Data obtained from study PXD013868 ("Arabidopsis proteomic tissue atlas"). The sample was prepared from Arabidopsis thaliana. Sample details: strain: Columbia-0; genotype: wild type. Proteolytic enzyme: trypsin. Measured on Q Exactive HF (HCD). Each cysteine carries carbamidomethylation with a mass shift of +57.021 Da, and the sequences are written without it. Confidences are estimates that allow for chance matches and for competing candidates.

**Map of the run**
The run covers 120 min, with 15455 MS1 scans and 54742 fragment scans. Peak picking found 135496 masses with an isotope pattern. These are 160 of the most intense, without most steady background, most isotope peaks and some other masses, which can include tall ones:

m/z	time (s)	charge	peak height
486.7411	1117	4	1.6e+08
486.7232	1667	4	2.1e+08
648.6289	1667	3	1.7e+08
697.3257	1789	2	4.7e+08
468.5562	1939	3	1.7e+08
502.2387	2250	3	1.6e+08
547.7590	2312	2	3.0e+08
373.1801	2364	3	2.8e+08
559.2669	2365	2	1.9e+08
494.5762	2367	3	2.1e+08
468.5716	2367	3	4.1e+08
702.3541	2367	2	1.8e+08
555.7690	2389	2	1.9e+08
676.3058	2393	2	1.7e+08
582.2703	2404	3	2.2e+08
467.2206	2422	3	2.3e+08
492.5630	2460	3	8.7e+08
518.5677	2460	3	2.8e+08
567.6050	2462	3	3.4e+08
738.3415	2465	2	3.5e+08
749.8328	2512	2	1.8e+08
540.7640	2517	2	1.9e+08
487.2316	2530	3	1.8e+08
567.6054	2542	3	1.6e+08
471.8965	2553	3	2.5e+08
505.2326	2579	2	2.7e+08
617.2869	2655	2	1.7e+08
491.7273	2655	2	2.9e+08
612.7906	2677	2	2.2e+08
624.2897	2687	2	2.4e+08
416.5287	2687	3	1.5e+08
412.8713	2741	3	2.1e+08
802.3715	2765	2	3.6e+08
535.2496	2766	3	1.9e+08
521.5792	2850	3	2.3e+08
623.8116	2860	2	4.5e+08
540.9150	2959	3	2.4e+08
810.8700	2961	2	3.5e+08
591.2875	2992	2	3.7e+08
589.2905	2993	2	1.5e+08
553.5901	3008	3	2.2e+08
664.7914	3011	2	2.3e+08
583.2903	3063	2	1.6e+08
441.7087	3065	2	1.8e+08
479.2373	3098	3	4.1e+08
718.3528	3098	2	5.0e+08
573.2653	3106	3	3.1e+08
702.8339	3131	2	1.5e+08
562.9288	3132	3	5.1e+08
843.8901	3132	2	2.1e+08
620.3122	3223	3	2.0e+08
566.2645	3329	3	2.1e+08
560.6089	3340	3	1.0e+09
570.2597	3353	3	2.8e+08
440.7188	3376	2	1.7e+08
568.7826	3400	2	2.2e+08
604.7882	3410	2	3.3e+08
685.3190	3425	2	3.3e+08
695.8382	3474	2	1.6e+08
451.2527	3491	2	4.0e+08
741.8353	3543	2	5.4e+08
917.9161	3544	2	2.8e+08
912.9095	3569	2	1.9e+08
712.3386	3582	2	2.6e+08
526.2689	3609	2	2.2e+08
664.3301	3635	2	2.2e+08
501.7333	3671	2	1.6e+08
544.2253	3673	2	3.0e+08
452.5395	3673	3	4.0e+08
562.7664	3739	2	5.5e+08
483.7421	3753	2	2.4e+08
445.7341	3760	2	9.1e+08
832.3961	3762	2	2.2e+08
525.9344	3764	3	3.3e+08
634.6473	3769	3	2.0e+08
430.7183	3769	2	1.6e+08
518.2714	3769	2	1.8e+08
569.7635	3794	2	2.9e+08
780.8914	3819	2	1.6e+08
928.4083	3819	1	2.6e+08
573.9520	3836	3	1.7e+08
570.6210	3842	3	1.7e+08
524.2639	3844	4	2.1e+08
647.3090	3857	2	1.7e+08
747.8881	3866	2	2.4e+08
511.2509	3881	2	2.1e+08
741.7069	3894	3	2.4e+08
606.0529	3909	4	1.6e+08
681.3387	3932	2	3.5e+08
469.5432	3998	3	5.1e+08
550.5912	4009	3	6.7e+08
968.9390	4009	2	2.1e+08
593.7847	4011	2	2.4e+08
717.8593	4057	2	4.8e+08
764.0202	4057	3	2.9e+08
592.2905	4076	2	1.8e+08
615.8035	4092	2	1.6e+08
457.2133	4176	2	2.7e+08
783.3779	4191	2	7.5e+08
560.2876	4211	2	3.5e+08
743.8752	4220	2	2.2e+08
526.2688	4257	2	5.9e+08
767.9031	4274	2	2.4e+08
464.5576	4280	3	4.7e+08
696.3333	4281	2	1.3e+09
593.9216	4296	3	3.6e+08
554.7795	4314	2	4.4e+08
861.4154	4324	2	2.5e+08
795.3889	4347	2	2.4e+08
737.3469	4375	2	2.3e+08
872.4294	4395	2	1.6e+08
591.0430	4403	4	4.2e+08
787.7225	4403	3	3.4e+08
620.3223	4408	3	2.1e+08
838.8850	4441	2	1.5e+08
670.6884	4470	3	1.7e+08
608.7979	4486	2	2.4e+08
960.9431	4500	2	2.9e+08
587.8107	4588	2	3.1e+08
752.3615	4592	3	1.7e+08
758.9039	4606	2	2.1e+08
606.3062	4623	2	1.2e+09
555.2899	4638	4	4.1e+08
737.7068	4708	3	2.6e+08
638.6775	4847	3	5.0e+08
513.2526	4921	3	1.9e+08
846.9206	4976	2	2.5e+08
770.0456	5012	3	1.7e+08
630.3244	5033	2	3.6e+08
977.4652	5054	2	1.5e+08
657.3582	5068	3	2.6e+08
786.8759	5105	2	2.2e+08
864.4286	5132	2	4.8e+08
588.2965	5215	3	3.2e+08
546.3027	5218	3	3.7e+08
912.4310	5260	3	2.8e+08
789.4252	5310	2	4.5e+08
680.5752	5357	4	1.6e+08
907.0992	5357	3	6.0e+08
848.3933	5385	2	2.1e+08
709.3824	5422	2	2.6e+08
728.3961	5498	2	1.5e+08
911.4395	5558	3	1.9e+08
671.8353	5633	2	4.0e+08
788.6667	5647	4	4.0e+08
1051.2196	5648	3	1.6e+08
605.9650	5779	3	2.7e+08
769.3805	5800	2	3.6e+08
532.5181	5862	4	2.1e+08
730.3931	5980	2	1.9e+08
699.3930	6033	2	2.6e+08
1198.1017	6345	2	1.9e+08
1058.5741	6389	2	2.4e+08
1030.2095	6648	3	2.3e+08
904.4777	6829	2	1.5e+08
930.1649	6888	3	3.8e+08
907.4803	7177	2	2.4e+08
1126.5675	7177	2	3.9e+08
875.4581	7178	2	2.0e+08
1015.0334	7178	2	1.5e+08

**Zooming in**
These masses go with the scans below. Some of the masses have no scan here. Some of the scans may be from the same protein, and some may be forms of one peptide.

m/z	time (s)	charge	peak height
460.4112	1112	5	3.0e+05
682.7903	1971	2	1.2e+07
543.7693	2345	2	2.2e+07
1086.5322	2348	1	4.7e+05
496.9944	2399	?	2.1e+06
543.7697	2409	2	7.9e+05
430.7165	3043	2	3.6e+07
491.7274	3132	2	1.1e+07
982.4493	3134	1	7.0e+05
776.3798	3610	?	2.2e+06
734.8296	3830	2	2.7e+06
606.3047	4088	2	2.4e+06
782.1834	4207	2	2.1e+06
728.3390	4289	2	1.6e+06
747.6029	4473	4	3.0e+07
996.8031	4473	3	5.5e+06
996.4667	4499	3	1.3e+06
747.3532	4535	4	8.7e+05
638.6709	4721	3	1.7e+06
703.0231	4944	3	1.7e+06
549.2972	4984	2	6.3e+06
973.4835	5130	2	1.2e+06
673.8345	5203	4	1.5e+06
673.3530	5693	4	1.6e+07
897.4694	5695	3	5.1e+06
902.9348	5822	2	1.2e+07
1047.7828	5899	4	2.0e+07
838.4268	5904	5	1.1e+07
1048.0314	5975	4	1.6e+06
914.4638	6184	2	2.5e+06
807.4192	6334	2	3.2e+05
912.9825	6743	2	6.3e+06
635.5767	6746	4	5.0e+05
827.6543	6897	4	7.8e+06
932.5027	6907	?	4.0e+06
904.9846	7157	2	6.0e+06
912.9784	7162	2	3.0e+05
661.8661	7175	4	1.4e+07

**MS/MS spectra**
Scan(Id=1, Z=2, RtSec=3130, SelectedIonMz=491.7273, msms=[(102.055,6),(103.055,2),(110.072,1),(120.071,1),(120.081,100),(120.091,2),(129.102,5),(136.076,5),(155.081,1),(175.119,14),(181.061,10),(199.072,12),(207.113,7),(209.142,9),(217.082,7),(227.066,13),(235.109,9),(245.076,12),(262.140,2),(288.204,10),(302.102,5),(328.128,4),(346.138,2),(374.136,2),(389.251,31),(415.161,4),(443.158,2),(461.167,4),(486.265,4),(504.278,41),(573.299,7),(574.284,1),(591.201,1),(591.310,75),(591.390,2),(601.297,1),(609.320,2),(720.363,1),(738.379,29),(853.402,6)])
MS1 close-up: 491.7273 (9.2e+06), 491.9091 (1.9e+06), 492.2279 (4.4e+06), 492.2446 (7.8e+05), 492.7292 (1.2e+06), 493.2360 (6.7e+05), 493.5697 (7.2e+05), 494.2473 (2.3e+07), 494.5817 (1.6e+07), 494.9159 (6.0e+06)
Match: EDFSDTLR
ID confidence: 99%
Could also be: n/a
Peak assignments: {"y1": 175.119, "y2": 288.204, "y3": 389.251, "y4": 504.278, "y5": 591.310, "y6": 738.379, "y7": 853.402, "b2": 245.076, "y4-H2O": 486.265, "y5-H2O": 573.299, "y5-NH3": 574.284, "y6-H2O": 720.363, "b2-H2O": 227.066, "b3-H2O": 374.136, "b4-H2O": 461.167, "a1": 102.055, "a2": 217.082, "FS-CO internal": 207.113, "FS internal": 235.109, "immonium F": 120.081}

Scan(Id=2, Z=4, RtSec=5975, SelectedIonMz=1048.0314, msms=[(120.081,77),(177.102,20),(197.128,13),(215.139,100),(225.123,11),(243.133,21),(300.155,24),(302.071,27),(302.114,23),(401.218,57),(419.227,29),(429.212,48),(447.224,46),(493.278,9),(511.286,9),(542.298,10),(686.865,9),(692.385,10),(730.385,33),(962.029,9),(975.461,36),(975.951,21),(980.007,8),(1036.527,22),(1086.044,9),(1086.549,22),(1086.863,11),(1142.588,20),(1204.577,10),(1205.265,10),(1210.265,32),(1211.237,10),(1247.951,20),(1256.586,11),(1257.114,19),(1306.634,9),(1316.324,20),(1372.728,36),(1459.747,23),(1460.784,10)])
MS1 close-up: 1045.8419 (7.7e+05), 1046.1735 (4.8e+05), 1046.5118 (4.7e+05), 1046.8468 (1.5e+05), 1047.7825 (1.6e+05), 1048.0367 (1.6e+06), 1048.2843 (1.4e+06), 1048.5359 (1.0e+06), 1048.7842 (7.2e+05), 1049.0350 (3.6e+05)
Match: EIGFISADVGLDADKCNVLVNIEQQSPDIAQGVHGHLTK with an M+1 precursor
ID confidence: 80%
Could also be: EIGFISADVGLDADKCN[+0.9840]VLVNIEQQSPDIAQGVHGHLTK, 5%; something else, 15%
Peak assignments, taking the likeliest candidate: {"y6": 692.385, "y13": 1372.728, "y13++": 686.865, "y14": 1459.747, "y14++": 730.385, "y19++": 1036.527, "y20++": 1086.044, "y21++": 1142.588, "y34+++": 1210.265, "y35+++": 1247.951, "b2": 243.133, "b3": 300.155, "b4": 447.224, "b2-H2O": 225.123, "b4-H2O": 429.212, "b5-H2O": 542.298, "a2": 215.139, "a4": 419.227, "immonium F": 120.081, "y20++ 13C": 1086.549}

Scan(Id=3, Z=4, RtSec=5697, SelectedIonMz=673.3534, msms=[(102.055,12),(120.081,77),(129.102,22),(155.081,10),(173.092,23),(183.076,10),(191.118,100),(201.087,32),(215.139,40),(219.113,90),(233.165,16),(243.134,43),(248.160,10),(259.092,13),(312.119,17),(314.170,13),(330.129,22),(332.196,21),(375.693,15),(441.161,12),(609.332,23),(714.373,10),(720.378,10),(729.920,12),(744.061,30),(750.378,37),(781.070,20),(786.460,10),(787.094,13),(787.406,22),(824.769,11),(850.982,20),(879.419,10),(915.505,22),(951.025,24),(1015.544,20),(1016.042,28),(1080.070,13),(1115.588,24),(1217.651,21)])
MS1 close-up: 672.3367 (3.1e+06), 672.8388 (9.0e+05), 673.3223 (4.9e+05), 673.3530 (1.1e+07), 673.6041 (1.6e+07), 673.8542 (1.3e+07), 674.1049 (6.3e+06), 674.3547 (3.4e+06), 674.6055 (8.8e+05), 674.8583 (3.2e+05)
Match: AFIEAEEAEELLKPLKEPGNAYTK
ID confidence: 99%
Could also be: n/a
Peak assignments: {"y2": 248.160, "y7": 750.378, "y7++": 375.693, "y8": 879.419, "y11": 1217.651, "y11++": 609.332, "y13++": 729.920, "y14++": 786.460, "y15++": 850.982, "y16++": 915.505, "y17++": 951.025, "y18++": 1015.544, "y19++": 1080.070, "y19+++": 720.378, "y20++": 1115.588, "y20+++": 744.061, "y22+++": 824.769, "b2": 219.113, "b3": 332.196, "y1-H2O": 129.102, "a2": 191.118, "PG internal": 155.081, "EA-CO internal": 173.092, "EA-H2O internal": 183.076, "EA internal": 201.087, "IE-CO internal": 215.139, "IE internal": 243.134, "EE internal": 259.092, "EAE-H2O internal": 312.119, "IEA internal": 314.170, "EAE internal": 330.129, "immonium E": 102.055, "immonium F": 120.081, "y18++ 13C": 1016.042}

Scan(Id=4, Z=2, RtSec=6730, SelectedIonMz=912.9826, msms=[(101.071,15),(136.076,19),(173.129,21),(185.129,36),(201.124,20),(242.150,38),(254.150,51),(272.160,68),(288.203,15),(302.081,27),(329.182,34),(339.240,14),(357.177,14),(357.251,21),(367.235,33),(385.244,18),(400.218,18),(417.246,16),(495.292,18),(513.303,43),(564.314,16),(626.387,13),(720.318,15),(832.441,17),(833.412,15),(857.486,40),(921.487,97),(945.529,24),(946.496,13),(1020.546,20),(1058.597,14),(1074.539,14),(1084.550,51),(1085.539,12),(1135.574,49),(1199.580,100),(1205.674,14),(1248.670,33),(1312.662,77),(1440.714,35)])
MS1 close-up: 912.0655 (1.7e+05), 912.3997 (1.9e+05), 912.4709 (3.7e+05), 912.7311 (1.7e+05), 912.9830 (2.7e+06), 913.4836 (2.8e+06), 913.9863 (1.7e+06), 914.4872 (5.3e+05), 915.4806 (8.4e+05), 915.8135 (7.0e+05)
Match: LASLQIDYPM[+15.9949]LFELR
ID confidence: 99%
Could also be: n/a
Peak assignments: {"y2": 288.203, "y3": 417.246, "y4": 564.314, "y7": 921.487, "y8": 1084.550, "y9": 1199.580, "y10": 1312.662, "y11": 1440.714, "b2": 185.129, "b3": 272.160, "b4": 385.244, "b5": 513.303, "b6": 626.387, "y3-NH3": 400.218, "y7-CH4SO": 857.486, "y8-CH4SO": 1020.546, "y9-CH4SO": 1135.574, "y10-CH4SO": 1248.670, "b3-H2O": 254.150, "b4-H2O": 367.235, "b5-H2O": 495.292, "a4": 357.251, "SL-CO internal": 173.129, "SL internal": 201.124, "LQ internal": 242.150, "SLQ internal": 329.182, "QID internal": 357.177, "immonium Q": 101.071, "immonium Y": 136.076}

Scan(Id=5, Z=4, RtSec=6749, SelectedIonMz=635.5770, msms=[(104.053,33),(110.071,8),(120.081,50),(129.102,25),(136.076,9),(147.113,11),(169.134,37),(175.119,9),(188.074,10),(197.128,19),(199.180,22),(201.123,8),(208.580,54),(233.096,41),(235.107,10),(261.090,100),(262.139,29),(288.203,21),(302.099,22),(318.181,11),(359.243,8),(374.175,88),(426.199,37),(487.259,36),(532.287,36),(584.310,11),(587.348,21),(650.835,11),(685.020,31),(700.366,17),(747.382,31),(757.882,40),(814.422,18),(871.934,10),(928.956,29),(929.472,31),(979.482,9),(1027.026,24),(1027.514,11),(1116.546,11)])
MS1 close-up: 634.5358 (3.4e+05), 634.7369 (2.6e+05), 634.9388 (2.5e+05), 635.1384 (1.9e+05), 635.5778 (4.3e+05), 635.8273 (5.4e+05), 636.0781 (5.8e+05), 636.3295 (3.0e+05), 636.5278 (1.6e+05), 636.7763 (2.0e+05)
Match: MEILPVNDLDVALHNFVNKDDK
ID confidence: 99%
Could also be: n/a
Peak assignments: {"y1": 147.113, "y2": 262.139, "y8": 979.482, "y9": 1116.546, "y11++": 650.835, "y12++": 700.366, "y13++": 757.882, "y14++": 814.422, "y15++": 871.934, "y16++": 928.956, "y18++": 1027.026, "y18+++": 685.020, "b2": 261.090, "b3": 374.175, "b4": 487.259, "b5": 584.310, "y1-H2O": 129.102, "a2": 233.096, "PV-CO internal": 169.134, "PV internal": 197.128, "PVND internal": 426.199, "immonium M": 104.053, "immonium H": 110.071, "immonium F": 120.081}

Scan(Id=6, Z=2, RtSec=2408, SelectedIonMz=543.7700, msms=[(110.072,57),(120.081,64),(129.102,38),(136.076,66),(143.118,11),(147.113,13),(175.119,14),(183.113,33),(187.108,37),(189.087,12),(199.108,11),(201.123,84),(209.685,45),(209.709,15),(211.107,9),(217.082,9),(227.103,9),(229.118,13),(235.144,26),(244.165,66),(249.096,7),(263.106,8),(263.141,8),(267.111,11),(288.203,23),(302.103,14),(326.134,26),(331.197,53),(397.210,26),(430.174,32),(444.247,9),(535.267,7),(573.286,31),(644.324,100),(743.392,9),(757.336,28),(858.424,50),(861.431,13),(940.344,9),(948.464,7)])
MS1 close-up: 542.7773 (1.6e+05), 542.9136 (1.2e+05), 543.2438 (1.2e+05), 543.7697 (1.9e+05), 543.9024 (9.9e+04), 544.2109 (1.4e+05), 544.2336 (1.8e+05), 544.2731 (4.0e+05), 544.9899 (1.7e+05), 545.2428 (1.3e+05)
Match: EVDVAEAEPK
ID confidence: 99%
Could also be: n/a
Peak assignments: {"y1": 147.113, "y2": 244.165, "y4": 444.247, "y5": 573.286, "y6": 644.324, "y7": 743.392, "y8": 858.424, "b2": 229.118, "y1-H2O": 129.102, "b2-H2O": 211.107, "b3-H2O": 326.134, "a2": 201.123, "prec-NH3++": 535.267}

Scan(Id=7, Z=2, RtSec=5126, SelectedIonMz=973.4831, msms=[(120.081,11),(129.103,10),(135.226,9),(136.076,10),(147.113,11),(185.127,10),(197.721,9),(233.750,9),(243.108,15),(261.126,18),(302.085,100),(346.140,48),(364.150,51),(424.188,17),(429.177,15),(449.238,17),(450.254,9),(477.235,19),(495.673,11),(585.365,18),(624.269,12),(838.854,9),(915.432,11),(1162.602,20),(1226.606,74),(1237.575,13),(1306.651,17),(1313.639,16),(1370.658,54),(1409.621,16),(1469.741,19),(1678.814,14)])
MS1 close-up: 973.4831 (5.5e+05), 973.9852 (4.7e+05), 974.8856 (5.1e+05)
Match: FSEIVGSPYYM[+15.9949]APEVLK
ID confidence: 90%
Could also be: n/a
Peak assignments: {"y1": 147.113, "y5": 585.365, "y10": 1226.606, "y11": 1313.639, "y12": 1370.658, "y13": 1469.741, "b3": 364.150, "b4": 477.235, "y1-H2O": 129.103, "b3-H2O": 346.140, "a4": 449.238, "PYY internal": 424.188, "immonium F": 120.081, "immonium Y": 136.076}

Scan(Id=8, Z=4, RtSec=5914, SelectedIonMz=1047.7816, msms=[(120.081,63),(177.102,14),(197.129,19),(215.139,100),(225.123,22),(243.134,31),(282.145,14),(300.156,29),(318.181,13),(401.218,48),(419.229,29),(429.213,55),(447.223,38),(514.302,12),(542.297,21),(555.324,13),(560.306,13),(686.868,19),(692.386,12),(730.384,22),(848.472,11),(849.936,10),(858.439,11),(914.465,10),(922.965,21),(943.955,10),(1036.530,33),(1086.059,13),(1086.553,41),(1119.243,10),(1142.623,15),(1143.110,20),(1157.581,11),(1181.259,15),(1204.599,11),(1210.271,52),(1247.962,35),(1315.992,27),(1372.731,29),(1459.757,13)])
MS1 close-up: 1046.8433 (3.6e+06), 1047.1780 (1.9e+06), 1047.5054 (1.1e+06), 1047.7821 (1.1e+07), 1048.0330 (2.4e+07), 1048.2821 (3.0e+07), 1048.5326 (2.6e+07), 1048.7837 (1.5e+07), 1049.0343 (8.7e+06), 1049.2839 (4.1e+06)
Match: EIGFISADVGLDADKCNVLVNIEQQSPDIAQGVHGHLTK
ID confidence: 90%
Could also be: n/a
Peak assignments: {"y5": 555.324, "y6": 692.386, "y8": 848.472, "y13": 1372.731, "y13++": 686.868, "y14": 1459.757, "y14++": 730.384, "y16++": 858.439, "y17++": 922.965, "y19++": 1036.530, "y20++": 1086.059, "y31+++": 1119.243, "y32+++": 1157.581, "y33+++": 1181.259, "y34+++": 1210.271, "y35+++": 1247.962, "y37+++": 1315.992, "b2": 243.134, "b3": 300.156, "b4": 447.223, "b5": 560.306, "y16-NH3++": 849.936, "b2-H2O": 225.123, "b3-H2O": 282.145, "b4-H2O": 429.213, "b5-H2O": 542.297, "b9-H2O": 914.465, "b18-H2O++": 943.955, "a2": 215.139, "a4": 419.229, "IGF internal": 318.181, "immonium F": 120.081}

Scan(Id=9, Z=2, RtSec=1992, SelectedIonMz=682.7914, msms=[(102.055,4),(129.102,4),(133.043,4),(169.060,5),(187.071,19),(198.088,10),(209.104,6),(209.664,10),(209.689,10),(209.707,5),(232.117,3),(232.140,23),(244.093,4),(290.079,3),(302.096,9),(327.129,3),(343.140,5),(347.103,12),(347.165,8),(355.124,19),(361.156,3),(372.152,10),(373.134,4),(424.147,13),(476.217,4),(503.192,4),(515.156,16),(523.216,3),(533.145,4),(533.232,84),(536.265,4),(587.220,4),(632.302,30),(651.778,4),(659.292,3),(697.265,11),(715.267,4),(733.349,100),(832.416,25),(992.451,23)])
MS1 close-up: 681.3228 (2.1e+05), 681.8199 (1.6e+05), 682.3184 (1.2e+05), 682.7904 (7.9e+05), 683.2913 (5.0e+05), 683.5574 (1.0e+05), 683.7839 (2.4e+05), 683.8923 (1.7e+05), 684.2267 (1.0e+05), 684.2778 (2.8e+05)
Match: EGGECVTVGEDGR
ID confidence: 99%
Could also be: n/a
Peak assignments: {"y2": 232.140, "y3": 347.165, "y5": 533.232, "y6": 632.302, "y7": 733.349, "y8": 832.416, "y9": 992.451, "b2": 187.071, "b3": 244.093, "b4": 373.134, "b2-H2O": 169.060, "b4-H2O": 355.124, "b5-H2O": 515.156, "b7-H2O": 715.267, "a1": 102.055, "EC internal": 290.079, "GED internal": 302.096, "GEC internal": 347.103, "CVT internal": 361.156, "immonium C(cam)": 133.043}

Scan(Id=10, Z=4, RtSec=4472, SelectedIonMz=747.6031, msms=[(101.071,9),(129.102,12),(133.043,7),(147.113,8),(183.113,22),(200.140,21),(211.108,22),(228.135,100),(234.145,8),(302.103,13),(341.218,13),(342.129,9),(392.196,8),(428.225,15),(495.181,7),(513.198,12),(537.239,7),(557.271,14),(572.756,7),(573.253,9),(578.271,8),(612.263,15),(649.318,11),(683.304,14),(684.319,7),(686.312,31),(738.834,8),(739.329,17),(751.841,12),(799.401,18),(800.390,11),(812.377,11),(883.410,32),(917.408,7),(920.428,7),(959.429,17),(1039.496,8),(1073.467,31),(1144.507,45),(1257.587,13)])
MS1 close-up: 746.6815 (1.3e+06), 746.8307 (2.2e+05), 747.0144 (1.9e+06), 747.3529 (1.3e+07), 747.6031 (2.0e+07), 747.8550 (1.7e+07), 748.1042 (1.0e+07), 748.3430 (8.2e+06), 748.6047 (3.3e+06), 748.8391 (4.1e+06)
Match: LNLSENELKDEGCVQIANCIEEGHSK with an M+1 precursor
ID confidence: 98%
Could also be: n/a
Peak assignments: {"y1": 147.113, "y2": 234.145, "y4": 428.225, "y5": 557.271, "y6": 686.312, "y7": 799.401, "y8": 959.429, "y9": 1073.467, "y9++": 537.239, "y10": 1144.507, "y10++": 572.756, "y11": 1257.587, "y24+++": 920.428, "b2": 228.135, "b3": 341.218, "b7": 800.390, "b13++": 751.841, "y1-H2O": 129.102, "y12-H2O++": 684.319, "b2-NH3": 211.108, "a2": 200.140, "immonium Q": 101.071, "immonium C(cam)": 133.043, "y10++ 13C": 573.253}

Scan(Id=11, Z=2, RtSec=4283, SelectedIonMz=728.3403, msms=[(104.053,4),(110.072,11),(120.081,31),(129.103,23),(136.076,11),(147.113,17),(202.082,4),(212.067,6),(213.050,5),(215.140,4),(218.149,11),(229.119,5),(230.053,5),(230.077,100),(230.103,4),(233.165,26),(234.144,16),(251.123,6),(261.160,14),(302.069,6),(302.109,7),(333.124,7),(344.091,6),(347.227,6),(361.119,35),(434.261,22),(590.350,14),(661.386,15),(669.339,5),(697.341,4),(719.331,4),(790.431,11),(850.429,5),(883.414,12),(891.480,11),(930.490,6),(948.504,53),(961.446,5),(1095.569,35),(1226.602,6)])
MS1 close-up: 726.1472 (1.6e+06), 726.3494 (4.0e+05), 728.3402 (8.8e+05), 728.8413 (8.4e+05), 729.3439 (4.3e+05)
Match: DNMFGTEAGVSLSK
ID confidence: 99%
Could also be: n/a
Peak assignments: {"y1": 147.113, "y2": 234.144, "y3": 347.227, "y4": 434.261, "y6": 590.350, "y7": 661.386, "y8": 790.431, "y9": 891.480, "y10": 948.504, "y11": 1095.569, "y12": 1226.602, "b2": 230.077, "b3": 361.119, "y1-H2O": 129.103, "y10-H2O": 930.490, "b2-H2O": 212.067, "b2-NH3": 213.050, "b3-NH3": 344.091, "a2": 202.082, "a3": 333.124, "prec-H2O++": 719.331, "immonium M": 104.053, "immonium F": 120.081}

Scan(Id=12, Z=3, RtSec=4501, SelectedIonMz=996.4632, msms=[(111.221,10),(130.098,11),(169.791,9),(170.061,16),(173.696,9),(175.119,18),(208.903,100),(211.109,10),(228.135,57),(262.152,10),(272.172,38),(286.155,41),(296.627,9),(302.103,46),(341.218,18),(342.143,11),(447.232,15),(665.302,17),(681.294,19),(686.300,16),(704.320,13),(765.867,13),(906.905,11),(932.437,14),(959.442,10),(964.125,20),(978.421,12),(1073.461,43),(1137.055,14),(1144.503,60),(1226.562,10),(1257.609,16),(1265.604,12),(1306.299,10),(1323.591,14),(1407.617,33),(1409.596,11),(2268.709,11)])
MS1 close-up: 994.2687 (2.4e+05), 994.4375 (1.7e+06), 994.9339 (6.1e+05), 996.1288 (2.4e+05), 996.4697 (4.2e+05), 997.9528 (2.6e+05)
Match: LNLSENELKDEGCVQIANCIEEGHSK with an M+1 precursor
ID confidence: 80%
Could also be: LNLSEN[+0.9840]ELKDEGCVQIANCIEEGHSK, 10%; something else, 10%
Peak assignments, taking the likeliest candidate: {"y6": 686.300, "y8": 959.442, "y9": 1073.461, "y10": 1144.503, "y11": 1257.609, "y23++": 1323.591, "b2": 228.135, "b3": 341.218, "y16-H2O++": 906.905, "b2-NH3": 211.109}

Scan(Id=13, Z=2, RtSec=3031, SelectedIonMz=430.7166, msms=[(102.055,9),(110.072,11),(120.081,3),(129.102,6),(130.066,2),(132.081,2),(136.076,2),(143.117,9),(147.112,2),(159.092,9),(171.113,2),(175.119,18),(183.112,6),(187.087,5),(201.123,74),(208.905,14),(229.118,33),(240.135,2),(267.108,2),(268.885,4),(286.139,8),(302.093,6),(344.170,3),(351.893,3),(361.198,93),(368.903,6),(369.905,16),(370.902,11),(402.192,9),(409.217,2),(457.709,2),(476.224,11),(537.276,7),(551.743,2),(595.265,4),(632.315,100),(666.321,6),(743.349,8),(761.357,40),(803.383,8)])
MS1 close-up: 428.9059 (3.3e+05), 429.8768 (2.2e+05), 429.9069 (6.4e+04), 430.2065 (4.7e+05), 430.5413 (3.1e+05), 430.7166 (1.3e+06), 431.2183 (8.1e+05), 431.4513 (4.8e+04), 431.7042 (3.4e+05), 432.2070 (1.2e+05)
Match: VEGVDWR
ID confidence: 99%
Could also be: n/a
Peak assignments: {"y1": 175.119, "y2": 361.198, "y3": 476.224, "y5": 632.315, "y6": 761.357, "b2": 229.118, "b3": 286.139, "y2-NH3": 344.170, "y6-H2O": 743.349, "a2": 201.123, "immonium E": 102.055, "immonium W": 159.092}

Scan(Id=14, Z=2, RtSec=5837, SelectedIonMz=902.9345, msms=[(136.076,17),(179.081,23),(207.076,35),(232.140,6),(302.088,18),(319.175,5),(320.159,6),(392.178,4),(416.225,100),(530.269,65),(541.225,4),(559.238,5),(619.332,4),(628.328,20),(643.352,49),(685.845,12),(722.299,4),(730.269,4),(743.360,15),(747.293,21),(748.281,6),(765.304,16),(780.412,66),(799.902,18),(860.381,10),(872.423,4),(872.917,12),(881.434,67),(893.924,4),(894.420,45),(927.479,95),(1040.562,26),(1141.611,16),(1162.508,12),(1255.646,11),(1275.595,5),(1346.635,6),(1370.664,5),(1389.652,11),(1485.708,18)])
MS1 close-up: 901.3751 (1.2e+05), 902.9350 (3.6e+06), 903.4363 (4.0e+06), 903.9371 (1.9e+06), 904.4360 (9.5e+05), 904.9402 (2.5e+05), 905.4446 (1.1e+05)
Match: [+43.0058]-YLDDNTIFHLNPSGR
ID confidence: 80%
Could also be: something else, 20%
Peak assignments: {"y2": 232.140, "y3": 319.175, "y4": 416.225, "y5": 530.269, "y6": 643.352, "y7": 780.412, "y8": 927.479, "y9": 1040.562, "y10": 1141.611, "y11": 1255.646, "y11++": 628.328, "y12": 1370.664, "y12++": 685.845, "y13": 1485.708, "y13++": 743.360, "y14++": 799.902, "b1": 207.076, "b2": 320.159, "b6": 765.304, "b9": 1162.508, "b10": 1275.595, "b11": 1389.652, "y11-H2O++": 619.332, "b6-H2O": 747.293, "b6-NH3": 748.281, "b7-H2O": 860.381, "a1": 179.081, "prec-H2O++": 893.924, "prec-NH3++": 894.420, "immonium Y": 136.076}

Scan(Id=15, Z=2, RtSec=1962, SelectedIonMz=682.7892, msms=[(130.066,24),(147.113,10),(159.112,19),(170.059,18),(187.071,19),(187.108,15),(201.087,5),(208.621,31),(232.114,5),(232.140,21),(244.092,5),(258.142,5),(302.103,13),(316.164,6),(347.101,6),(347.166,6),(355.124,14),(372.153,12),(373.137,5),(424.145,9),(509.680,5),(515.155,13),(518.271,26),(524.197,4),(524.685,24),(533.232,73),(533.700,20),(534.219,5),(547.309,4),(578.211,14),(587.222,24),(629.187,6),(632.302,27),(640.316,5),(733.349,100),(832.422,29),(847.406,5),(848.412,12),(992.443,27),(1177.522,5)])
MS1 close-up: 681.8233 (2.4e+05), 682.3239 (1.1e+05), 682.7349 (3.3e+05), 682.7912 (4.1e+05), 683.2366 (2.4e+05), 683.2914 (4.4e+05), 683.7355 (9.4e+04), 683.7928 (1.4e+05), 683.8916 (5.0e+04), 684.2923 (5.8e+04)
Same precursor as scan 9. The peaks in common include that scan's b4, y2, y3, y5, y6, y7, y8 and y9.
Match: EGGECVTVGEDGR
ID confidence: 99%
Could also be: n/a
Peak assignments: {"y2": 232.140, "y3": 347.166, "y5": 533.232, "y6": 632.302, "y7": 733.349, "y8": 832.422, "y9": 992.443, "b2": 187.071, "b3": 244.092, "b4": 373.137, "b4-H2O": 355.124, "b5-H2O": 515.155, "GEC internal": 347.101}

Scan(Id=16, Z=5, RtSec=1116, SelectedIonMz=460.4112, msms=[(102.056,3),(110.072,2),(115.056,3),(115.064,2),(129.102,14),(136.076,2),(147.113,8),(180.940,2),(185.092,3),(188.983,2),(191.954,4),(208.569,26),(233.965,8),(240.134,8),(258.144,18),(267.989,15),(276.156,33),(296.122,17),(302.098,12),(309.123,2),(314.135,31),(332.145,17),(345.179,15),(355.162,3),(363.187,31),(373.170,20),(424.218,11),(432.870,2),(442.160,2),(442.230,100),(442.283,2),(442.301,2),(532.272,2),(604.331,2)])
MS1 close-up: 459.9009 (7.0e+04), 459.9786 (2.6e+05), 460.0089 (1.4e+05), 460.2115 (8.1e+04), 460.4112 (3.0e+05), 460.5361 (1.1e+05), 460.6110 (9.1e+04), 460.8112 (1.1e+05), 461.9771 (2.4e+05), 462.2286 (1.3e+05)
Match: not identified

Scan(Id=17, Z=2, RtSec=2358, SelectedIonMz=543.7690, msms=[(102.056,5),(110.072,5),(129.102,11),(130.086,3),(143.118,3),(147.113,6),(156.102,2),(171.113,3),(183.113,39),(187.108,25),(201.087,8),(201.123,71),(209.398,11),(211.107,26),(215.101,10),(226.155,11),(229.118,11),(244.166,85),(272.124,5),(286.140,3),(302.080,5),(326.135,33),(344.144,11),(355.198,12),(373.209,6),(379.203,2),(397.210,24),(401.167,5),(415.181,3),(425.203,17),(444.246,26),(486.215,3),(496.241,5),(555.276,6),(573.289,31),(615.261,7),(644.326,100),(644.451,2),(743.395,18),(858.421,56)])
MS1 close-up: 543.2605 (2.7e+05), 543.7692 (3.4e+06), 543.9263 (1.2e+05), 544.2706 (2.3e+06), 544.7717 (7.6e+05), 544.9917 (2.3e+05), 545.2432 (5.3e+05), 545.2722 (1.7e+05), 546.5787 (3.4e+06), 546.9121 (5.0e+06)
The same precursor as scan 6. Recurring here: scan 6's b2, y1, y2, y4, y5, y6, y7 and y8.
Match: EVDVAEAEPK
ID confidence: 99%
Could also be: n/a
Peak assignments: {"y1": 147.113, "y2": 244.166, "y3": 373.209, "y4": 444.246, "y5": 573.289, "y6": 644.326, "y7": 743.395, "y8": 858.421, "b2": 229.118, "b3": 344.144, "y1-H2O": 129.102, "y1-NH3": 130.086, "y2-H2O": 226.155, "y3-H2O": 355.198, "y5-H2O": 555.276, "b2-H2O": 211.107, "b3-H2O": 326.135, "b4-H2O": 425.203, "b5-H2O": 496.241, "a1": 102.056, "a2": 201.123, "VA-CO internal": 143.118, "VA internal": 171.113, "VD-CO internal": 187.108, "AE internal": 201.087, "VD internal": 215.101, "AEA internal": 272.124, "DVA internal": 286.140, "AEAE internal": 401.167, "DVAE internal": 415.181}

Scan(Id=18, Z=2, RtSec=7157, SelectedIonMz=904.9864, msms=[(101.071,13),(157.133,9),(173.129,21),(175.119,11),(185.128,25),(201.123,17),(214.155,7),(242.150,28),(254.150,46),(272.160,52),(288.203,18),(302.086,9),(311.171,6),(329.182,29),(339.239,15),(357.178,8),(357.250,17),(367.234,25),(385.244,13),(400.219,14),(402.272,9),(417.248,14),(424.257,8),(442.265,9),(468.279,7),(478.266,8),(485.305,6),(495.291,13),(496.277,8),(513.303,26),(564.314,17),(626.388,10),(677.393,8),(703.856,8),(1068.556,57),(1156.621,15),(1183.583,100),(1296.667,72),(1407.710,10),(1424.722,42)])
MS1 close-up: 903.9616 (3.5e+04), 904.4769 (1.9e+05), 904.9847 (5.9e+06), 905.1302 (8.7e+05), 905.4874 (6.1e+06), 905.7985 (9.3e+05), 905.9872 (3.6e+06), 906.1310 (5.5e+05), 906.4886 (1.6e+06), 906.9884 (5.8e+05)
Compared with scan 4, the neutral mass is about 15.99 Da lighter. The peaks in common include scan 4's b2, b3, b4, b5, b6, y2, y3 and y4. Shifted by that mass: scan 4's y8 to 1068.556, y9 to 1183.583, y10 to 1296.667, y11 to 1424.722.
Match: LASLQIDYPMLFELR
ID confidence: 99%
Could also be: n/a
Peak assignments: {"y1": 175.119, "y2": 288.203, "y3": 417.248, "y4": 564.314, "y5": 677.393, "y8": 1068.556, "y9": 1183.583, "y10": 1296.667, "y11": 1424.722, "b2": 185.128, "b3": 272.160, "b4": 385.244, "b5": 513.303, "b6": 626.388, "y3-NH3": 400.219, "y11-NH3": 1407.710, "y11-H2O++": 703.856, "b3-H2O": 254.150, "b4-H2O": 367.234, "b5-H2O": 495.291, "b5-NH3": 496.277, "a2": 157.133, "a4": 357.250, "a5": 485.305, "SL-CO internal": 173.129, "SL internal": 201.123, "LQ-CO internal": 214.155, "LQ internal": 242.150, "SLQ-H2O internal": 311.171, "SLQ internal": 329.182, "QID internal": 357.178, "SLQI internal": 442.265, "immonium Q": 101.071}

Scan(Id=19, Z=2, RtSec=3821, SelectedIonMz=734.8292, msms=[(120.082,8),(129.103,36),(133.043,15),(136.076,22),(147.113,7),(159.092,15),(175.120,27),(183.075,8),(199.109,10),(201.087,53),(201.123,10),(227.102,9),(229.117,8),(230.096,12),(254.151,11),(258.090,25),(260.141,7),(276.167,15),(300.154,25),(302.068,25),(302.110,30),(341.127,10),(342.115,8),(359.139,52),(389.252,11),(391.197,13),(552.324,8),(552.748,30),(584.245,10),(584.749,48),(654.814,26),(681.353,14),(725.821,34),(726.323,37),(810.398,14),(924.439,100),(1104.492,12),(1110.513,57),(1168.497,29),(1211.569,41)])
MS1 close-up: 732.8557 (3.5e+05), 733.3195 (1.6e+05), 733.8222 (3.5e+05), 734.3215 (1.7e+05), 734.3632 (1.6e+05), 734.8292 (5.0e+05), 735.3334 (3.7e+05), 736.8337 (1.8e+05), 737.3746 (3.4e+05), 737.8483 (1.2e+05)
Match: CPTWNEEYITR
ID confidence: 99%
Could also be: n/a
Peak assignments: {"y1": 175.120, "y2": 276.167, "y3": 389.252, "y4": 552.324, "y5": 681.353, "y6": 810.398, "y7": 924.439, "y8": 1110.513, "y9": 1211.569, "y10++": 654.814, "b2": 258.090, "b3": 359.139, "b3-H2O": 341.127, "a1": 133.043, "a2": 230.096, "prec-H2O++": 725.821, "prec-NH3++": 726.323, "PT internal": 199.109, "immonium Y": 136.076, "immonium W": 159.092}

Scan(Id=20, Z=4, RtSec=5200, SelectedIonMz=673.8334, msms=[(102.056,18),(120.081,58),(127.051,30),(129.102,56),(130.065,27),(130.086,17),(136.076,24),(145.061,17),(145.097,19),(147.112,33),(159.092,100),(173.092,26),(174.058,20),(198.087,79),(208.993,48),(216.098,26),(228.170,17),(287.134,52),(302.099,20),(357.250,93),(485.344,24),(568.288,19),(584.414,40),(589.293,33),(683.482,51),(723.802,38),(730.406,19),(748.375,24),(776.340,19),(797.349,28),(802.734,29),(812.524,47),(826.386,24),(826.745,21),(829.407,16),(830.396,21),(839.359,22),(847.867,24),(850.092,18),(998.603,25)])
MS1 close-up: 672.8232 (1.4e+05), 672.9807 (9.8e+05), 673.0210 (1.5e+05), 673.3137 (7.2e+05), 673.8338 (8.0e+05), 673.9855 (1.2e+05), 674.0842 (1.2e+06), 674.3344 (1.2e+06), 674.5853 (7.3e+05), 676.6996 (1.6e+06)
Match: [+43.0058]-TAAYGHFGRDDPDFTWEVVKPLK
ID confidence: 90%
Could also be: n/a
Peak assignments: {"y1": 147.112, "y3": 357.250, "y4": 485.344, "y5": 584.414, "y6": 683.482, "y7": 812.524, "y8": 998.603, "y19+++": 748.375, "y20+++": 802.734, "y22+++": 850.092, "b1": 145.061, "b2": 216.098, "b3": 287.134, "b13++": 723.802, "b15++": 847.867, "y1-H2O": 129.102, "y1-NH3": 130.086, "b2-H2O": 198.087, "b15-NH3++": 839.359, "VK internal": 228.170, "immonium E": 102.056, "immonium F": 120.081, "immonium Y": 136.076, "immonium W": 159.092}

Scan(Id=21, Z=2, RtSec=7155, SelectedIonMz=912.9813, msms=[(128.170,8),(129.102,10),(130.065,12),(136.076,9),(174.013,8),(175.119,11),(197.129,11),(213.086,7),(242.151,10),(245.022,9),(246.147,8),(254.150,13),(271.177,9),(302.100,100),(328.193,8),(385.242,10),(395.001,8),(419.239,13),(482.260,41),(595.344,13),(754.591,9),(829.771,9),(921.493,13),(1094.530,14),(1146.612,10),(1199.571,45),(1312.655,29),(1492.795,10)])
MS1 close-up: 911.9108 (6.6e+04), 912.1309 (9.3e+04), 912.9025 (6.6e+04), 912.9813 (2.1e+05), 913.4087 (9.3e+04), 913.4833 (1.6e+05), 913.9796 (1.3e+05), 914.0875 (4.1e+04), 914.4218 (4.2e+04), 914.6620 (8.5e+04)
The same precursor as scan 4, but 7 min later. Recurring here: scan 4's b4, y7, y9 and y10.
Match: LASLQIDYPM[+15.9949]LFELR
ID confidence: 90%
Could also be: n/a
Peak assignments: {"y1": 175.119, "y7": 921.493, "y9": 1199.571, "y10": 1312.655, "b4": 385.242, "y2-NH3": 271.177, "b3-H2O": 254.150, "immonium Y": 136.076}

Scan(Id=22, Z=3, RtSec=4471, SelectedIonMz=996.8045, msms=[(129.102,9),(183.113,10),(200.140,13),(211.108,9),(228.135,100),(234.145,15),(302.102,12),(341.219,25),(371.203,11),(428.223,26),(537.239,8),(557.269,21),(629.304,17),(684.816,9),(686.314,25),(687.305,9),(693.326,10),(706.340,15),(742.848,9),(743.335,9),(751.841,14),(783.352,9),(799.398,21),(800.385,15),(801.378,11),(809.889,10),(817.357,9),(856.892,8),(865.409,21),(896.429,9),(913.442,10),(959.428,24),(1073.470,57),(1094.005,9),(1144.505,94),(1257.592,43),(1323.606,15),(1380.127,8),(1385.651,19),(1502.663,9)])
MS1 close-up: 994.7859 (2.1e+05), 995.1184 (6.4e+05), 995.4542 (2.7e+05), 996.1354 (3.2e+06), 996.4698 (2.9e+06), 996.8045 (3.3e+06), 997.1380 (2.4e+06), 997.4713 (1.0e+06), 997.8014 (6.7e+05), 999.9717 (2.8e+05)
Match: LNLSENELKDEGCVQIANCIEEGHSK with an M+2 precursor
ID confidence: 99%
Could also be: n/a
Peak assignments: {"y2": 234.145, "y3": 371.203, "y4": 428.223, "y5": 557.269, "y6": 686.314, "y7": 799.398, "y8": 959.428, "y9": 1073.470, "y9++": 537.239, "y10": 1144.505, "y11": 1257.592, "y11++": 629.304, "y12": 1385.651, "y12++": 693.326, "y13++": 742.848, "y19++": 1094.005, "y23++": 1323.606, "y24++": 1380.127, "b2": 228.135, "b3": 341.219, "b7": 800.385, "b13": 1502.663, "b13++": 751.841, "b14++": 801.378, "b15++": 865.409, "y1-H2O": 129.102, "y12-NH3++": 684.816, "b2-NH3": 211.108, "b7-NH3": 783.352, "b8-NH3": 896.429, "b13-NH3++": 743.335, "b15-NH3++": 856.892, "b16-NH3++": 913.442, "a2": 200.140}

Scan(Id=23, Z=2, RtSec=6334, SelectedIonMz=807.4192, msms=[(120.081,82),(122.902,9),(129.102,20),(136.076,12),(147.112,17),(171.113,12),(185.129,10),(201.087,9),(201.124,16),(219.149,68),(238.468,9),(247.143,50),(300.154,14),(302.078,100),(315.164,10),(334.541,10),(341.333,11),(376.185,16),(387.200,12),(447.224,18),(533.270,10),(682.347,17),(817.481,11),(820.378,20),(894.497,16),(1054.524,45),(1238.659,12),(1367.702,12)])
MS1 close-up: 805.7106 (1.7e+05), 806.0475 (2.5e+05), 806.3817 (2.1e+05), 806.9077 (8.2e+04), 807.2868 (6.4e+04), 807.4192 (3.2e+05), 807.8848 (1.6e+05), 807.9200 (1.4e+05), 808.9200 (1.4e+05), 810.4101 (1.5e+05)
Match: FVEALCIVYGLSDK
ID confidence: 99%
Could also be: n/a
Peak assignments: {"y1": 147.112, "y6": 682.347, "y8": 894.497, "y9": 1054.524, "y11": 1238.659, "y12": 1367.702, "b2": 247.143, "b3": 376.185, "b4": 447.224, "y1-H2O": 129.102, "a2": 219.149, "GL internal": 171.113, "AL internal": 185.129, "EA internal": 201.087, "LS internal": 201.124, "VEA internal": 300.154, "immonium F": 120.081, "immonium Y": 136.076}

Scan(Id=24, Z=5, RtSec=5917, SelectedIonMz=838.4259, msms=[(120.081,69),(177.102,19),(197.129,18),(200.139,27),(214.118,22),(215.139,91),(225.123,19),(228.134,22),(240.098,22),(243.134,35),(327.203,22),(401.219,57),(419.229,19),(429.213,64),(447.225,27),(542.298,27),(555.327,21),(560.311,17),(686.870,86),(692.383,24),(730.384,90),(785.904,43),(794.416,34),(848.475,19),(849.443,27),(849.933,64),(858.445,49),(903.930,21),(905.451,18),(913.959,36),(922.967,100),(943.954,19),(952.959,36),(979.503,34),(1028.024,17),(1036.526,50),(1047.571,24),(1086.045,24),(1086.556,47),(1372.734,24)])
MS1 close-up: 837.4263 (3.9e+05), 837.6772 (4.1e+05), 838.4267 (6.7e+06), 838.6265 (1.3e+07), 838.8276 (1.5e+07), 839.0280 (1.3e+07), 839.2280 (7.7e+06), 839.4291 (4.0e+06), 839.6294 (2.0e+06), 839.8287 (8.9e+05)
Same neutral mass as scan 8, at another charge and at about the same time. The peaks in common include scan 8's y6, y8, y13, y13++, y14++, y16++, y17++ and y19++.
Match: EIGFISADVGLDADKCNVLVNIEQQSPDIAQGVHGHLTK
ID confidence: 90%
Could also be: n/a
Peak assignments: {"y5": 555.327, "y6": 692.383, "y8": 848.475, "y10": 1047.571, "y13": 1372.734, "y13++": 686.870, "y14++": 730.384, "y15++": 794.416, "y16++": 858.445, "y17++": 922.967, "y18++": 979.503, "y19++": 1036.526, "b2": 243.134, "b4": 447.225, "b5": 560.311, "b18++": 952.959, "y15-NH3++": 785.904, "y16-H2O++": 849.443, "y16-NH3++": 849.933, "y17-H2O++": 913.959, "y19-NH3++": 1028.024, "b2-H2O": 225.123, "b4-H2O": 429.213, "b5-H2O": 542.298, "b18-H2O++": 943.954, "a2": 215.139, "a4": 419.229, "NI-CO internal": 200.139, "NV internal": 214.118, "NI internal": 228.134, "NVL internal": 327.203, "immonium F": 120.081}

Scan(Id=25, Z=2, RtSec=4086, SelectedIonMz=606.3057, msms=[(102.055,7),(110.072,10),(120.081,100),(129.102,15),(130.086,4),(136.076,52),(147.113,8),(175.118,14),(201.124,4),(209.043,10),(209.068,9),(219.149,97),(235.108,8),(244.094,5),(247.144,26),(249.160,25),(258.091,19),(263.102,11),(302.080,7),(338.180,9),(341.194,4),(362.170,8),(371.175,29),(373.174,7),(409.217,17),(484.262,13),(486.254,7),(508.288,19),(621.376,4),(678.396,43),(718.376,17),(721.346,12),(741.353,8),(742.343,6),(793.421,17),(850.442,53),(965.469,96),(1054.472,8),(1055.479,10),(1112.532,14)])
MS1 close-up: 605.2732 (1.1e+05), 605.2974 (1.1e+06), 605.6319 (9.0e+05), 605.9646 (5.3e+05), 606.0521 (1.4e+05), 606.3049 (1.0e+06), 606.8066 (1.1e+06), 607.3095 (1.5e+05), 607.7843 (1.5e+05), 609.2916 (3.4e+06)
Match: VFDGN[+0.9840]GLVAYR
ID confidence: 99%
Could also be: n/a
Peak assignments: {"y1": 175.118, "y2": 338.180, "y3": 409.217, "y4": 508.288, "y5": 621.376, "y6": 678.396, "y7": 793.421, "y8": 850.442, "y9": 965.469, "y10": 1112.532, "b2": 247.144, "b3": 362.170, "a2": 219.149, "AY internal": 235.108, "FD internal": 263.102, "immonium F": 120.081, "immonium Y": 136.076}

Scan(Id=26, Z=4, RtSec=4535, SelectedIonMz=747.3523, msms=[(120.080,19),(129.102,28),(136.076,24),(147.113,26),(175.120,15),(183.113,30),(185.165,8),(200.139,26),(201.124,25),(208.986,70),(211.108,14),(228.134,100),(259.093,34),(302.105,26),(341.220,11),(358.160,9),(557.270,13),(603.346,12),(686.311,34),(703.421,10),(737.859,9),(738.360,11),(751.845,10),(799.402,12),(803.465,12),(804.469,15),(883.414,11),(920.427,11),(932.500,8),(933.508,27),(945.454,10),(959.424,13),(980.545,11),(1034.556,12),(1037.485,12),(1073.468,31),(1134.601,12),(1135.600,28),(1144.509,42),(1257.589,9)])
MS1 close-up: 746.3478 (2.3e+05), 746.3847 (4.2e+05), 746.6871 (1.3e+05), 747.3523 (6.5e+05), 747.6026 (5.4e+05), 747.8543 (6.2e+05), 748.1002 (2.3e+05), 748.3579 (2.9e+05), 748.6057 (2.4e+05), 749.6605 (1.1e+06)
Match: LNLSENELKDEGCVQIANCIEEGHSK
ID confidence: 90%
Could also be: n/a
Peak assignments: {"y1": 147.113, "y5": 557.270, "y6": 686.311, "y7": 799.402, "y8": 959.424, "y9": 1073.468, "y10": 1144.509, "y11": 1257.589, "y18++": 1037.485, "y24+++": 920.427, "b2": 228.134, "b3": 341.220, "b13++": 751.845, "y1-H2O": 129.102, "b2-NH3": 211.108, "a2": 200.139, "LS-H2O internal": 183.113, "LS internal": 201.124, "EE internal": 259.093}

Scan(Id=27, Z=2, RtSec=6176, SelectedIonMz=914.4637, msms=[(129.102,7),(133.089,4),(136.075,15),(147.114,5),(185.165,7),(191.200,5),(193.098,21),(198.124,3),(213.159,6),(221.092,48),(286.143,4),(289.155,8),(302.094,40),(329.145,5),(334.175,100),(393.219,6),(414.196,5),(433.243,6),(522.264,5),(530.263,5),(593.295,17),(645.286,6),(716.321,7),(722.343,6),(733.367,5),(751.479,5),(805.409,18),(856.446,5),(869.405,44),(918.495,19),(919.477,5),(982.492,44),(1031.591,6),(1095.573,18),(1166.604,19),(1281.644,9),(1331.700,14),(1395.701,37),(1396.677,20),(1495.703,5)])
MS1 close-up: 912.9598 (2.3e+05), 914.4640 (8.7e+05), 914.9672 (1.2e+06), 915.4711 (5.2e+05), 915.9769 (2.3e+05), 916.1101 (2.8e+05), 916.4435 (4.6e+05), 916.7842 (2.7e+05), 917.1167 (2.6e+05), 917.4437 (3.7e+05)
Match: GYLVNDAIIFEAEM[+15.9949]VK
ID confidence: 99%
Could also be: n/a
Peak assignments: {"y1": 147.114, "y3": 393.219, "y4": 522.264, "y5": 593.295, "y6": 722.343, "y7": 869.405, "y8": 982.492, "y9": 1095.573, "y10": 1166.604, "y11": 1281.644, "y12": 1395.701, "b2": 221.092, "b3": 334.175, "b4": 433.243, "y1-H2O": 129.102, "y7-CH4SO": 805.409, "y8-CH4SO": 918.495, "b5-NH3": 530.263, "b6-NH3": 645.286, "b7-NH3": 716.321, "a2": 193.098, "LV-CO internal": 185.165, "LV internal": 213.159, "VND internal": 329.145, "NDAI internal": 414.196, "immonium Y": 136.075}

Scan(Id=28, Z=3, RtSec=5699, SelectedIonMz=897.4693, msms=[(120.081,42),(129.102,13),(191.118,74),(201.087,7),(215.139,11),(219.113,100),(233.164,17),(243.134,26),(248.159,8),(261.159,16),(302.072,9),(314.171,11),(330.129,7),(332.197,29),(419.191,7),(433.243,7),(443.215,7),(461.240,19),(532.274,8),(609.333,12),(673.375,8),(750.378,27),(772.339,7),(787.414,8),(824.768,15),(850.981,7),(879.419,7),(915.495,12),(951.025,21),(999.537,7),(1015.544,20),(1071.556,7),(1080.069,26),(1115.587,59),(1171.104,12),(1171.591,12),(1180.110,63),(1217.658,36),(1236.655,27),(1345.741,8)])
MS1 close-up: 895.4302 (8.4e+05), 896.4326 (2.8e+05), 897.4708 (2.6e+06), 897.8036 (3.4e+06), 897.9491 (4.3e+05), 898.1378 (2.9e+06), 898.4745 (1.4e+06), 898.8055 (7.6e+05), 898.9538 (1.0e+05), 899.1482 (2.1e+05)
Same neutral mass as scan 3, in a different charge state and at about the same time. Shared peaks include that scan's y11++, y15++, y16++, y17++, y18++, y19++, y20++ and y22+++.
Match: AFIEAEEAEELLKPLKEPGNAYTK
ID confidence: 99%
Could also be: n/a
Peak assignments: {"y2": 248.159, "y7": 750.378, "y8": 879.419, "y11": 1217.658, "y11++": 609.333, "y12": 1345.741, "y12++": 673.375, "y15++": 850.981, "y16++": 915.495, "y17++": 951.025, "y18++": 1015.544, "y19++": 1080.069, "y20++": 1115.587, "y21++": 1180.110, "y22++": 1236.655, "y22+++": 824.768, "b2": 219.113, "b3": 332.197, "b4": 461.240, "b5": 532.274, "y1-H2O": 129.102, "y19-NH3++": 1071.556, "y21-H2O++": 1171.104, "y21-NH3++": 1171.591, "b7-H2O": 772.339, "a2": 191.118, "a4": 433.243, "EA internal": 201.087, "IE-CO internal": 215.139, "FI-CO internal": 233.164, "IE internal": 243.134, "FI internal": 261.159, "IEA internal": 314.171, "EAE internal": 330.129, "IEAE internal": 443.215, "immonium F": 120.081}

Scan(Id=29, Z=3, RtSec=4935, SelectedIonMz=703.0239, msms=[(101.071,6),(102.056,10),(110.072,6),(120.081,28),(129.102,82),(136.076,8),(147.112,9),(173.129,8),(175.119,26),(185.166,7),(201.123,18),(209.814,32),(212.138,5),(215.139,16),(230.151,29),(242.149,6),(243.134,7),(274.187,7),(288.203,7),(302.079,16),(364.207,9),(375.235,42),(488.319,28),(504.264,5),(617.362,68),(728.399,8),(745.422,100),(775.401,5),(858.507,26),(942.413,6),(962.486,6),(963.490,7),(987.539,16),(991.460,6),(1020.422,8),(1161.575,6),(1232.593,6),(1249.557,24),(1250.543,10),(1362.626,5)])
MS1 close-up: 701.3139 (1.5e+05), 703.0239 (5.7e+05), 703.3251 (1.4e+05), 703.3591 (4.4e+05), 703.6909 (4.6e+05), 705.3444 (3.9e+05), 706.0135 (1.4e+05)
Match: TKPSVN[+0.9840]FTDEEIQELTVR
ID confidence: 90%
Could also be: n/a
Peak assignments: {"y1": 175.119, "y2": 274.187, "y3": 375.235, "y4": 488.319, "y5": 617.362, "y6": 745.422, "y7": 858.507, "y8": 987.539, "b2": 230.151, "b7": 775.401, "b9": 991.460, "b11": 1249.557, "b12": 1362.626, "y6-NH3": 728.399, "y6-H2O++": 364.207, "b2-H2O": 212.138, "TV-CO internal": 173.129, "TV internal": 201.123, "LT internal": 215.139, "IQ internal": 242.149, "EI internal": 243.134, "immonium Q": 101.071, "immonium E": 102.056, "immonium F": 120.081}

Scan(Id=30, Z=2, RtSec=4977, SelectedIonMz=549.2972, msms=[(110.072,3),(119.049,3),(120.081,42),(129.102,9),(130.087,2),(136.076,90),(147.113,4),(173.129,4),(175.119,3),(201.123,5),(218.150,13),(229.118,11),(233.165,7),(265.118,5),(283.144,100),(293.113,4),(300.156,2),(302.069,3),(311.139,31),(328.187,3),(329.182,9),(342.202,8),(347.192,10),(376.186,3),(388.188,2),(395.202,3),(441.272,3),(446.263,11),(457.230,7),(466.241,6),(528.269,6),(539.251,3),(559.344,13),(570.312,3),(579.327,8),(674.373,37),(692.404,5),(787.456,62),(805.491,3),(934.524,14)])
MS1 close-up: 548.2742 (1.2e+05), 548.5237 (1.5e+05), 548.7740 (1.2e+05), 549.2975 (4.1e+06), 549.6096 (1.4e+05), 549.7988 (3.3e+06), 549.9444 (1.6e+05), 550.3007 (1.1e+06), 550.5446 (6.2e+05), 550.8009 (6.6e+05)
Match: YFIDIVEAK
ID confidence: 99%
Could also be: n/a
Peak assignments: {"y1": 147.113, "y2": 218.150, "y3": 347.192, "y4": 446.263, "y5": 559.344, "y6": 674.373, "y7": 787.456, "y8": 934.524, "b2": 311.139, "b4": 539.251, "y1-H2O": 129.102, "y1-NH3": 130.087, "y2-NH3": 201.123, "y3-H2O": 329.182, "a2": 283.144, "ID internal": 229.118, "VEA internal": 300.156, "DIV internal": 328.187, "IDI internal": 342.202, "FID internal": 376.186, "IDIV internal": 441.272, "DIVE internal": 457.230, "immonium F": 120.081, "immonium Y": 136.076}

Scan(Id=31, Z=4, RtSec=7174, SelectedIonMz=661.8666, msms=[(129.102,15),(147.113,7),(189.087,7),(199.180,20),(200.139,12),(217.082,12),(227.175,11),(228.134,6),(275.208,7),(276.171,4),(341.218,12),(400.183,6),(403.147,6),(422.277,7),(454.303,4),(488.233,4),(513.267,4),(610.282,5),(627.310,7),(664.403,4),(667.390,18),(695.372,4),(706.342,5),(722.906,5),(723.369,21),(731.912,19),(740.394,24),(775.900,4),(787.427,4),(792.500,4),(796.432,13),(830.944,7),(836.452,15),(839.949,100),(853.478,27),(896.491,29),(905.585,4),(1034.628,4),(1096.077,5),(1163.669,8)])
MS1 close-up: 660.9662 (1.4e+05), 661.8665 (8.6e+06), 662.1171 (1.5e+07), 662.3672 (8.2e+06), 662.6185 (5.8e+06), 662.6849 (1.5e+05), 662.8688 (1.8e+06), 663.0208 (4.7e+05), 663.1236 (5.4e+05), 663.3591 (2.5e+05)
Match: LLNIDGNIISEEGIEELKEIFKK
ID confidence: 99%
Could also be: n/a
Peak assignments: {"y1": 147.113, "y2": 275.208, "y3": 422.277, "y5": 664.403, "y6": 792.500, "y7": 905.585, "y8": 1034.628, "y9": 1163.669, "y11++": 667.390, "y12++": 731.912, "y13++": 796.432, "y14++": 839.949, "y15++": 896.491, "y19++": 1096.077, "b2": 227.175, "b3": 341.218, "b4": 454.303, "b7": 740.394, "b8": 853.478, "y1-H2O": 129.102, "y12-H2O++": 722.906, "y13-H2O++": 787.427, "y14-H2O++": 830.944, "b7-NH3": 723.369, "b8-NH3": 836.452, "a2": 199.180, "SE-CO internal": 189.087, "LN-CO internal": 200.139, "SE internal": 217.082, "LN internal": 228.134, "FK internal": 276.171, "NIDG internal": 400.183, "SEEG internal": 403.147}

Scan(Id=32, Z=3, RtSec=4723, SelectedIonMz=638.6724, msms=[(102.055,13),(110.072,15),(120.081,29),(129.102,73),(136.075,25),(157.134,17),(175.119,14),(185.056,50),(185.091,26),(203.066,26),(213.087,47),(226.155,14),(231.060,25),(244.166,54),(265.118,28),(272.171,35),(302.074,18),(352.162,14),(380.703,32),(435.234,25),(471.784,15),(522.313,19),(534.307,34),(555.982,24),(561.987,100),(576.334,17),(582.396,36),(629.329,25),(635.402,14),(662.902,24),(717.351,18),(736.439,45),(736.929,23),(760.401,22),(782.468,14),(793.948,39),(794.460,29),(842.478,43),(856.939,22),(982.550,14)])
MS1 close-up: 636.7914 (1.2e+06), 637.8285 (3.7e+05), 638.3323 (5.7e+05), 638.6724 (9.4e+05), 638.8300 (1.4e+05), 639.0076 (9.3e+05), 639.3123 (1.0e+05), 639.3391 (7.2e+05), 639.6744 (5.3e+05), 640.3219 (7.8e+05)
Match: DDPDFTWEVVKPLKPK
ID confidence: 90%
Could also be: n/a
Peak assignments: {"y2": 244.166, "y5": 582.396, "y11++": 662.902, "y12++": 736.439, "y13++": 793.948, "y14++": 842.478, "y14+++": 561.987, "b2": 231.060, "y1-H2O": 129.102, "y2-H2O": 226.155, "a2": 203.066, "immonium E": 102.055, "immonium F": 120.081}
Likely interfering peptide: EYAEFLHLPR, 2+, precursor 637.83. Ions: y1 175.119, y2 272.171, y4 522.313, y5 635.402, y6 782.468, y8 982.550

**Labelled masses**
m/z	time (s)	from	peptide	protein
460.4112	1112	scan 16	no label	-
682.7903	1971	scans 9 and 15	EGGECVTVGEDGR	NUP43
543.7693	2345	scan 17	EVDVAEAEPK	hypothetical protein (A0A7G2F3Z3)
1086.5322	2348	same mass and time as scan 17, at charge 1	EVDVAEAEPK	hypothetical protein (A0A7G2F3Z3)
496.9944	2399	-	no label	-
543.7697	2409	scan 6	EVDVAEAEPK	hypothetical protein (A0A7G2F3Z3)
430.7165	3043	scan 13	VEGVDWR	NUP43
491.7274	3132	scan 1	EDFSDTLR	MRE11
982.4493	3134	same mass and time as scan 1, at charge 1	EDFSDTLR	MRE11
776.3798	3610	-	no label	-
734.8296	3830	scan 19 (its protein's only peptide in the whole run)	CPTWNEEYITR	RBR-type E3 ubiquitin transferase (A0A178U9G7) (rests on one peptide)
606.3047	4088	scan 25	VFDGN[+0.9840]GLVAYR	NUP43
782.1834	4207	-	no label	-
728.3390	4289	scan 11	DNMFGTEAGVSLSK	RANGAP2
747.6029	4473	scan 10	LNLSENELKDEGCVQIANCIEEGHSK with an M+1 precursor	RANGAP2
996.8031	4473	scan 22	LNLSENELKDEGCVQIANCIEEGHSK with an M+2 precursor	RANGAP2
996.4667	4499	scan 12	LNLSENELKDEGCVQIANCIEEGHSK with an M+1 precursor (uncertain)	RANGAP2
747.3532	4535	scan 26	LNLSENELKDEGCVQIANCIEEGHSK	RANGAP2
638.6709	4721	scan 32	DDPDFTWEVVKPLKPK	METK3
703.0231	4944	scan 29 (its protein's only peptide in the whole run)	TKPSVN[+0.9840]FTDEEIQELTVR	At3g47520 (rests on one peptide)
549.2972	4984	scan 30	YFIDIVEAK	hypothetical protein (A0A7G2F3Z3)
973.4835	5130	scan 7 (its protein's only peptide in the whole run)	FSEIVGSPYYM[+15.9949]APEVLK	CPK13 (rests on one peptide)
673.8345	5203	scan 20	[+43.0058]-TAAYGHFGRDDPDFTWEVVKPLK	METK3 (or a close relative)
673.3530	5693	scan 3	AFIEAEEAEELLKPLKEPGNAYTK	RANGAP2
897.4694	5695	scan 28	AFIEAEEAEELLKPLKEPGNAYTK	RANGAP2
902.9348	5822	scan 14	[+43.0058]-YLDDNTIFHLNPSGR (uncertain)	METK3, if the peptide is right
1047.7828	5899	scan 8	EIGFISADVGLDADKCNVLVNIEQQSPDIAQGVHGHLTK	METK3
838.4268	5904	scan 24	EIGFISADVGLDADKCNVLVNIEQQSPDIAQGVHGHLTK	METK3
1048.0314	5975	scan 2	EIGFISADVGLDADKCNVLVNIEQQSPDIAQGVHGHLTK with an M+1 precursor (uncertain)	METK3
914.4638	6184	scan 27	GYLVNDAIIFEAEM[+15.9949]VK	TRAF-like family protein (A0A1P8BA53)
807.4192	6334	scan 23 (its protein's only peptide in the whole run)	FVEALCIVYGLSDK	Mitochondrial transcription termination factor family protein (A0A654EQD1) (rests on one peptide)
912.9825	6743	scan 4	LASLQIDYPM[+15.9949]LFELR	hypothetical protein (A0A7G2F3Z3)
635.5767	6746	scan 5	MEILPVNDLDVALHNFVNKDDK	MRE11
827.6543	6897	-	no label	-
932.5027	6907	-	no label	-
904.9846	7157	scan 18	LASLQIDYPMLFELR	hypothetical protein (A0A7G2F3Z3)
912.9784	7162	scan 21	LASLQIDYPM[+15.9949]LFELR	hypothetical protein (A0A7G2F3Z3)
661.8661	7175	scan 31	LLNIDGNIISEEGIEELKEIFKK	RANGAP2

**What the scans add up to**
- Scans 1 and 5: 2 peptides of Double-strand break repair protein MRE11 (MRE11, Q9XGM2). These scans cover residues 4-11 and 437-458 of its 720 residues.
- Scans 2, 8, 20, 24 and 32: 3 peptides of S-adenosylmethionine synthase 3 (METK3, Q9SJL8). These scans cover residues 75-113 and 365-389 of its 390 residues. 1 of the peptides could also come from a close relative. Scan 14 may belong here too.
- Scans 3, 10, 11, 12, 22, 26, 28 and 31: 4 peptides of RAN GTPase-activating protein 2 (RANGAP2, Q9M651). These scans cover residues 133-156, 335-348, 416-441 and 472-494 of its 545 residues.
- Scans 4, 6, 17, 18, 21 and 30: 3 peptides of hypothetical protein (AT9943_LOCUS17890, A0A7G2F3Z3). These scans cover residues 46-60, 157-165 and 171-180 of its 561 residues.
- Scans 9, 13, 15 and 25: 3 peptides of Nuclear pore complex protein NUP43 (NUP43, Q24JJ9). These scans cover residues 137-156 and 173-183 of its 361 residues.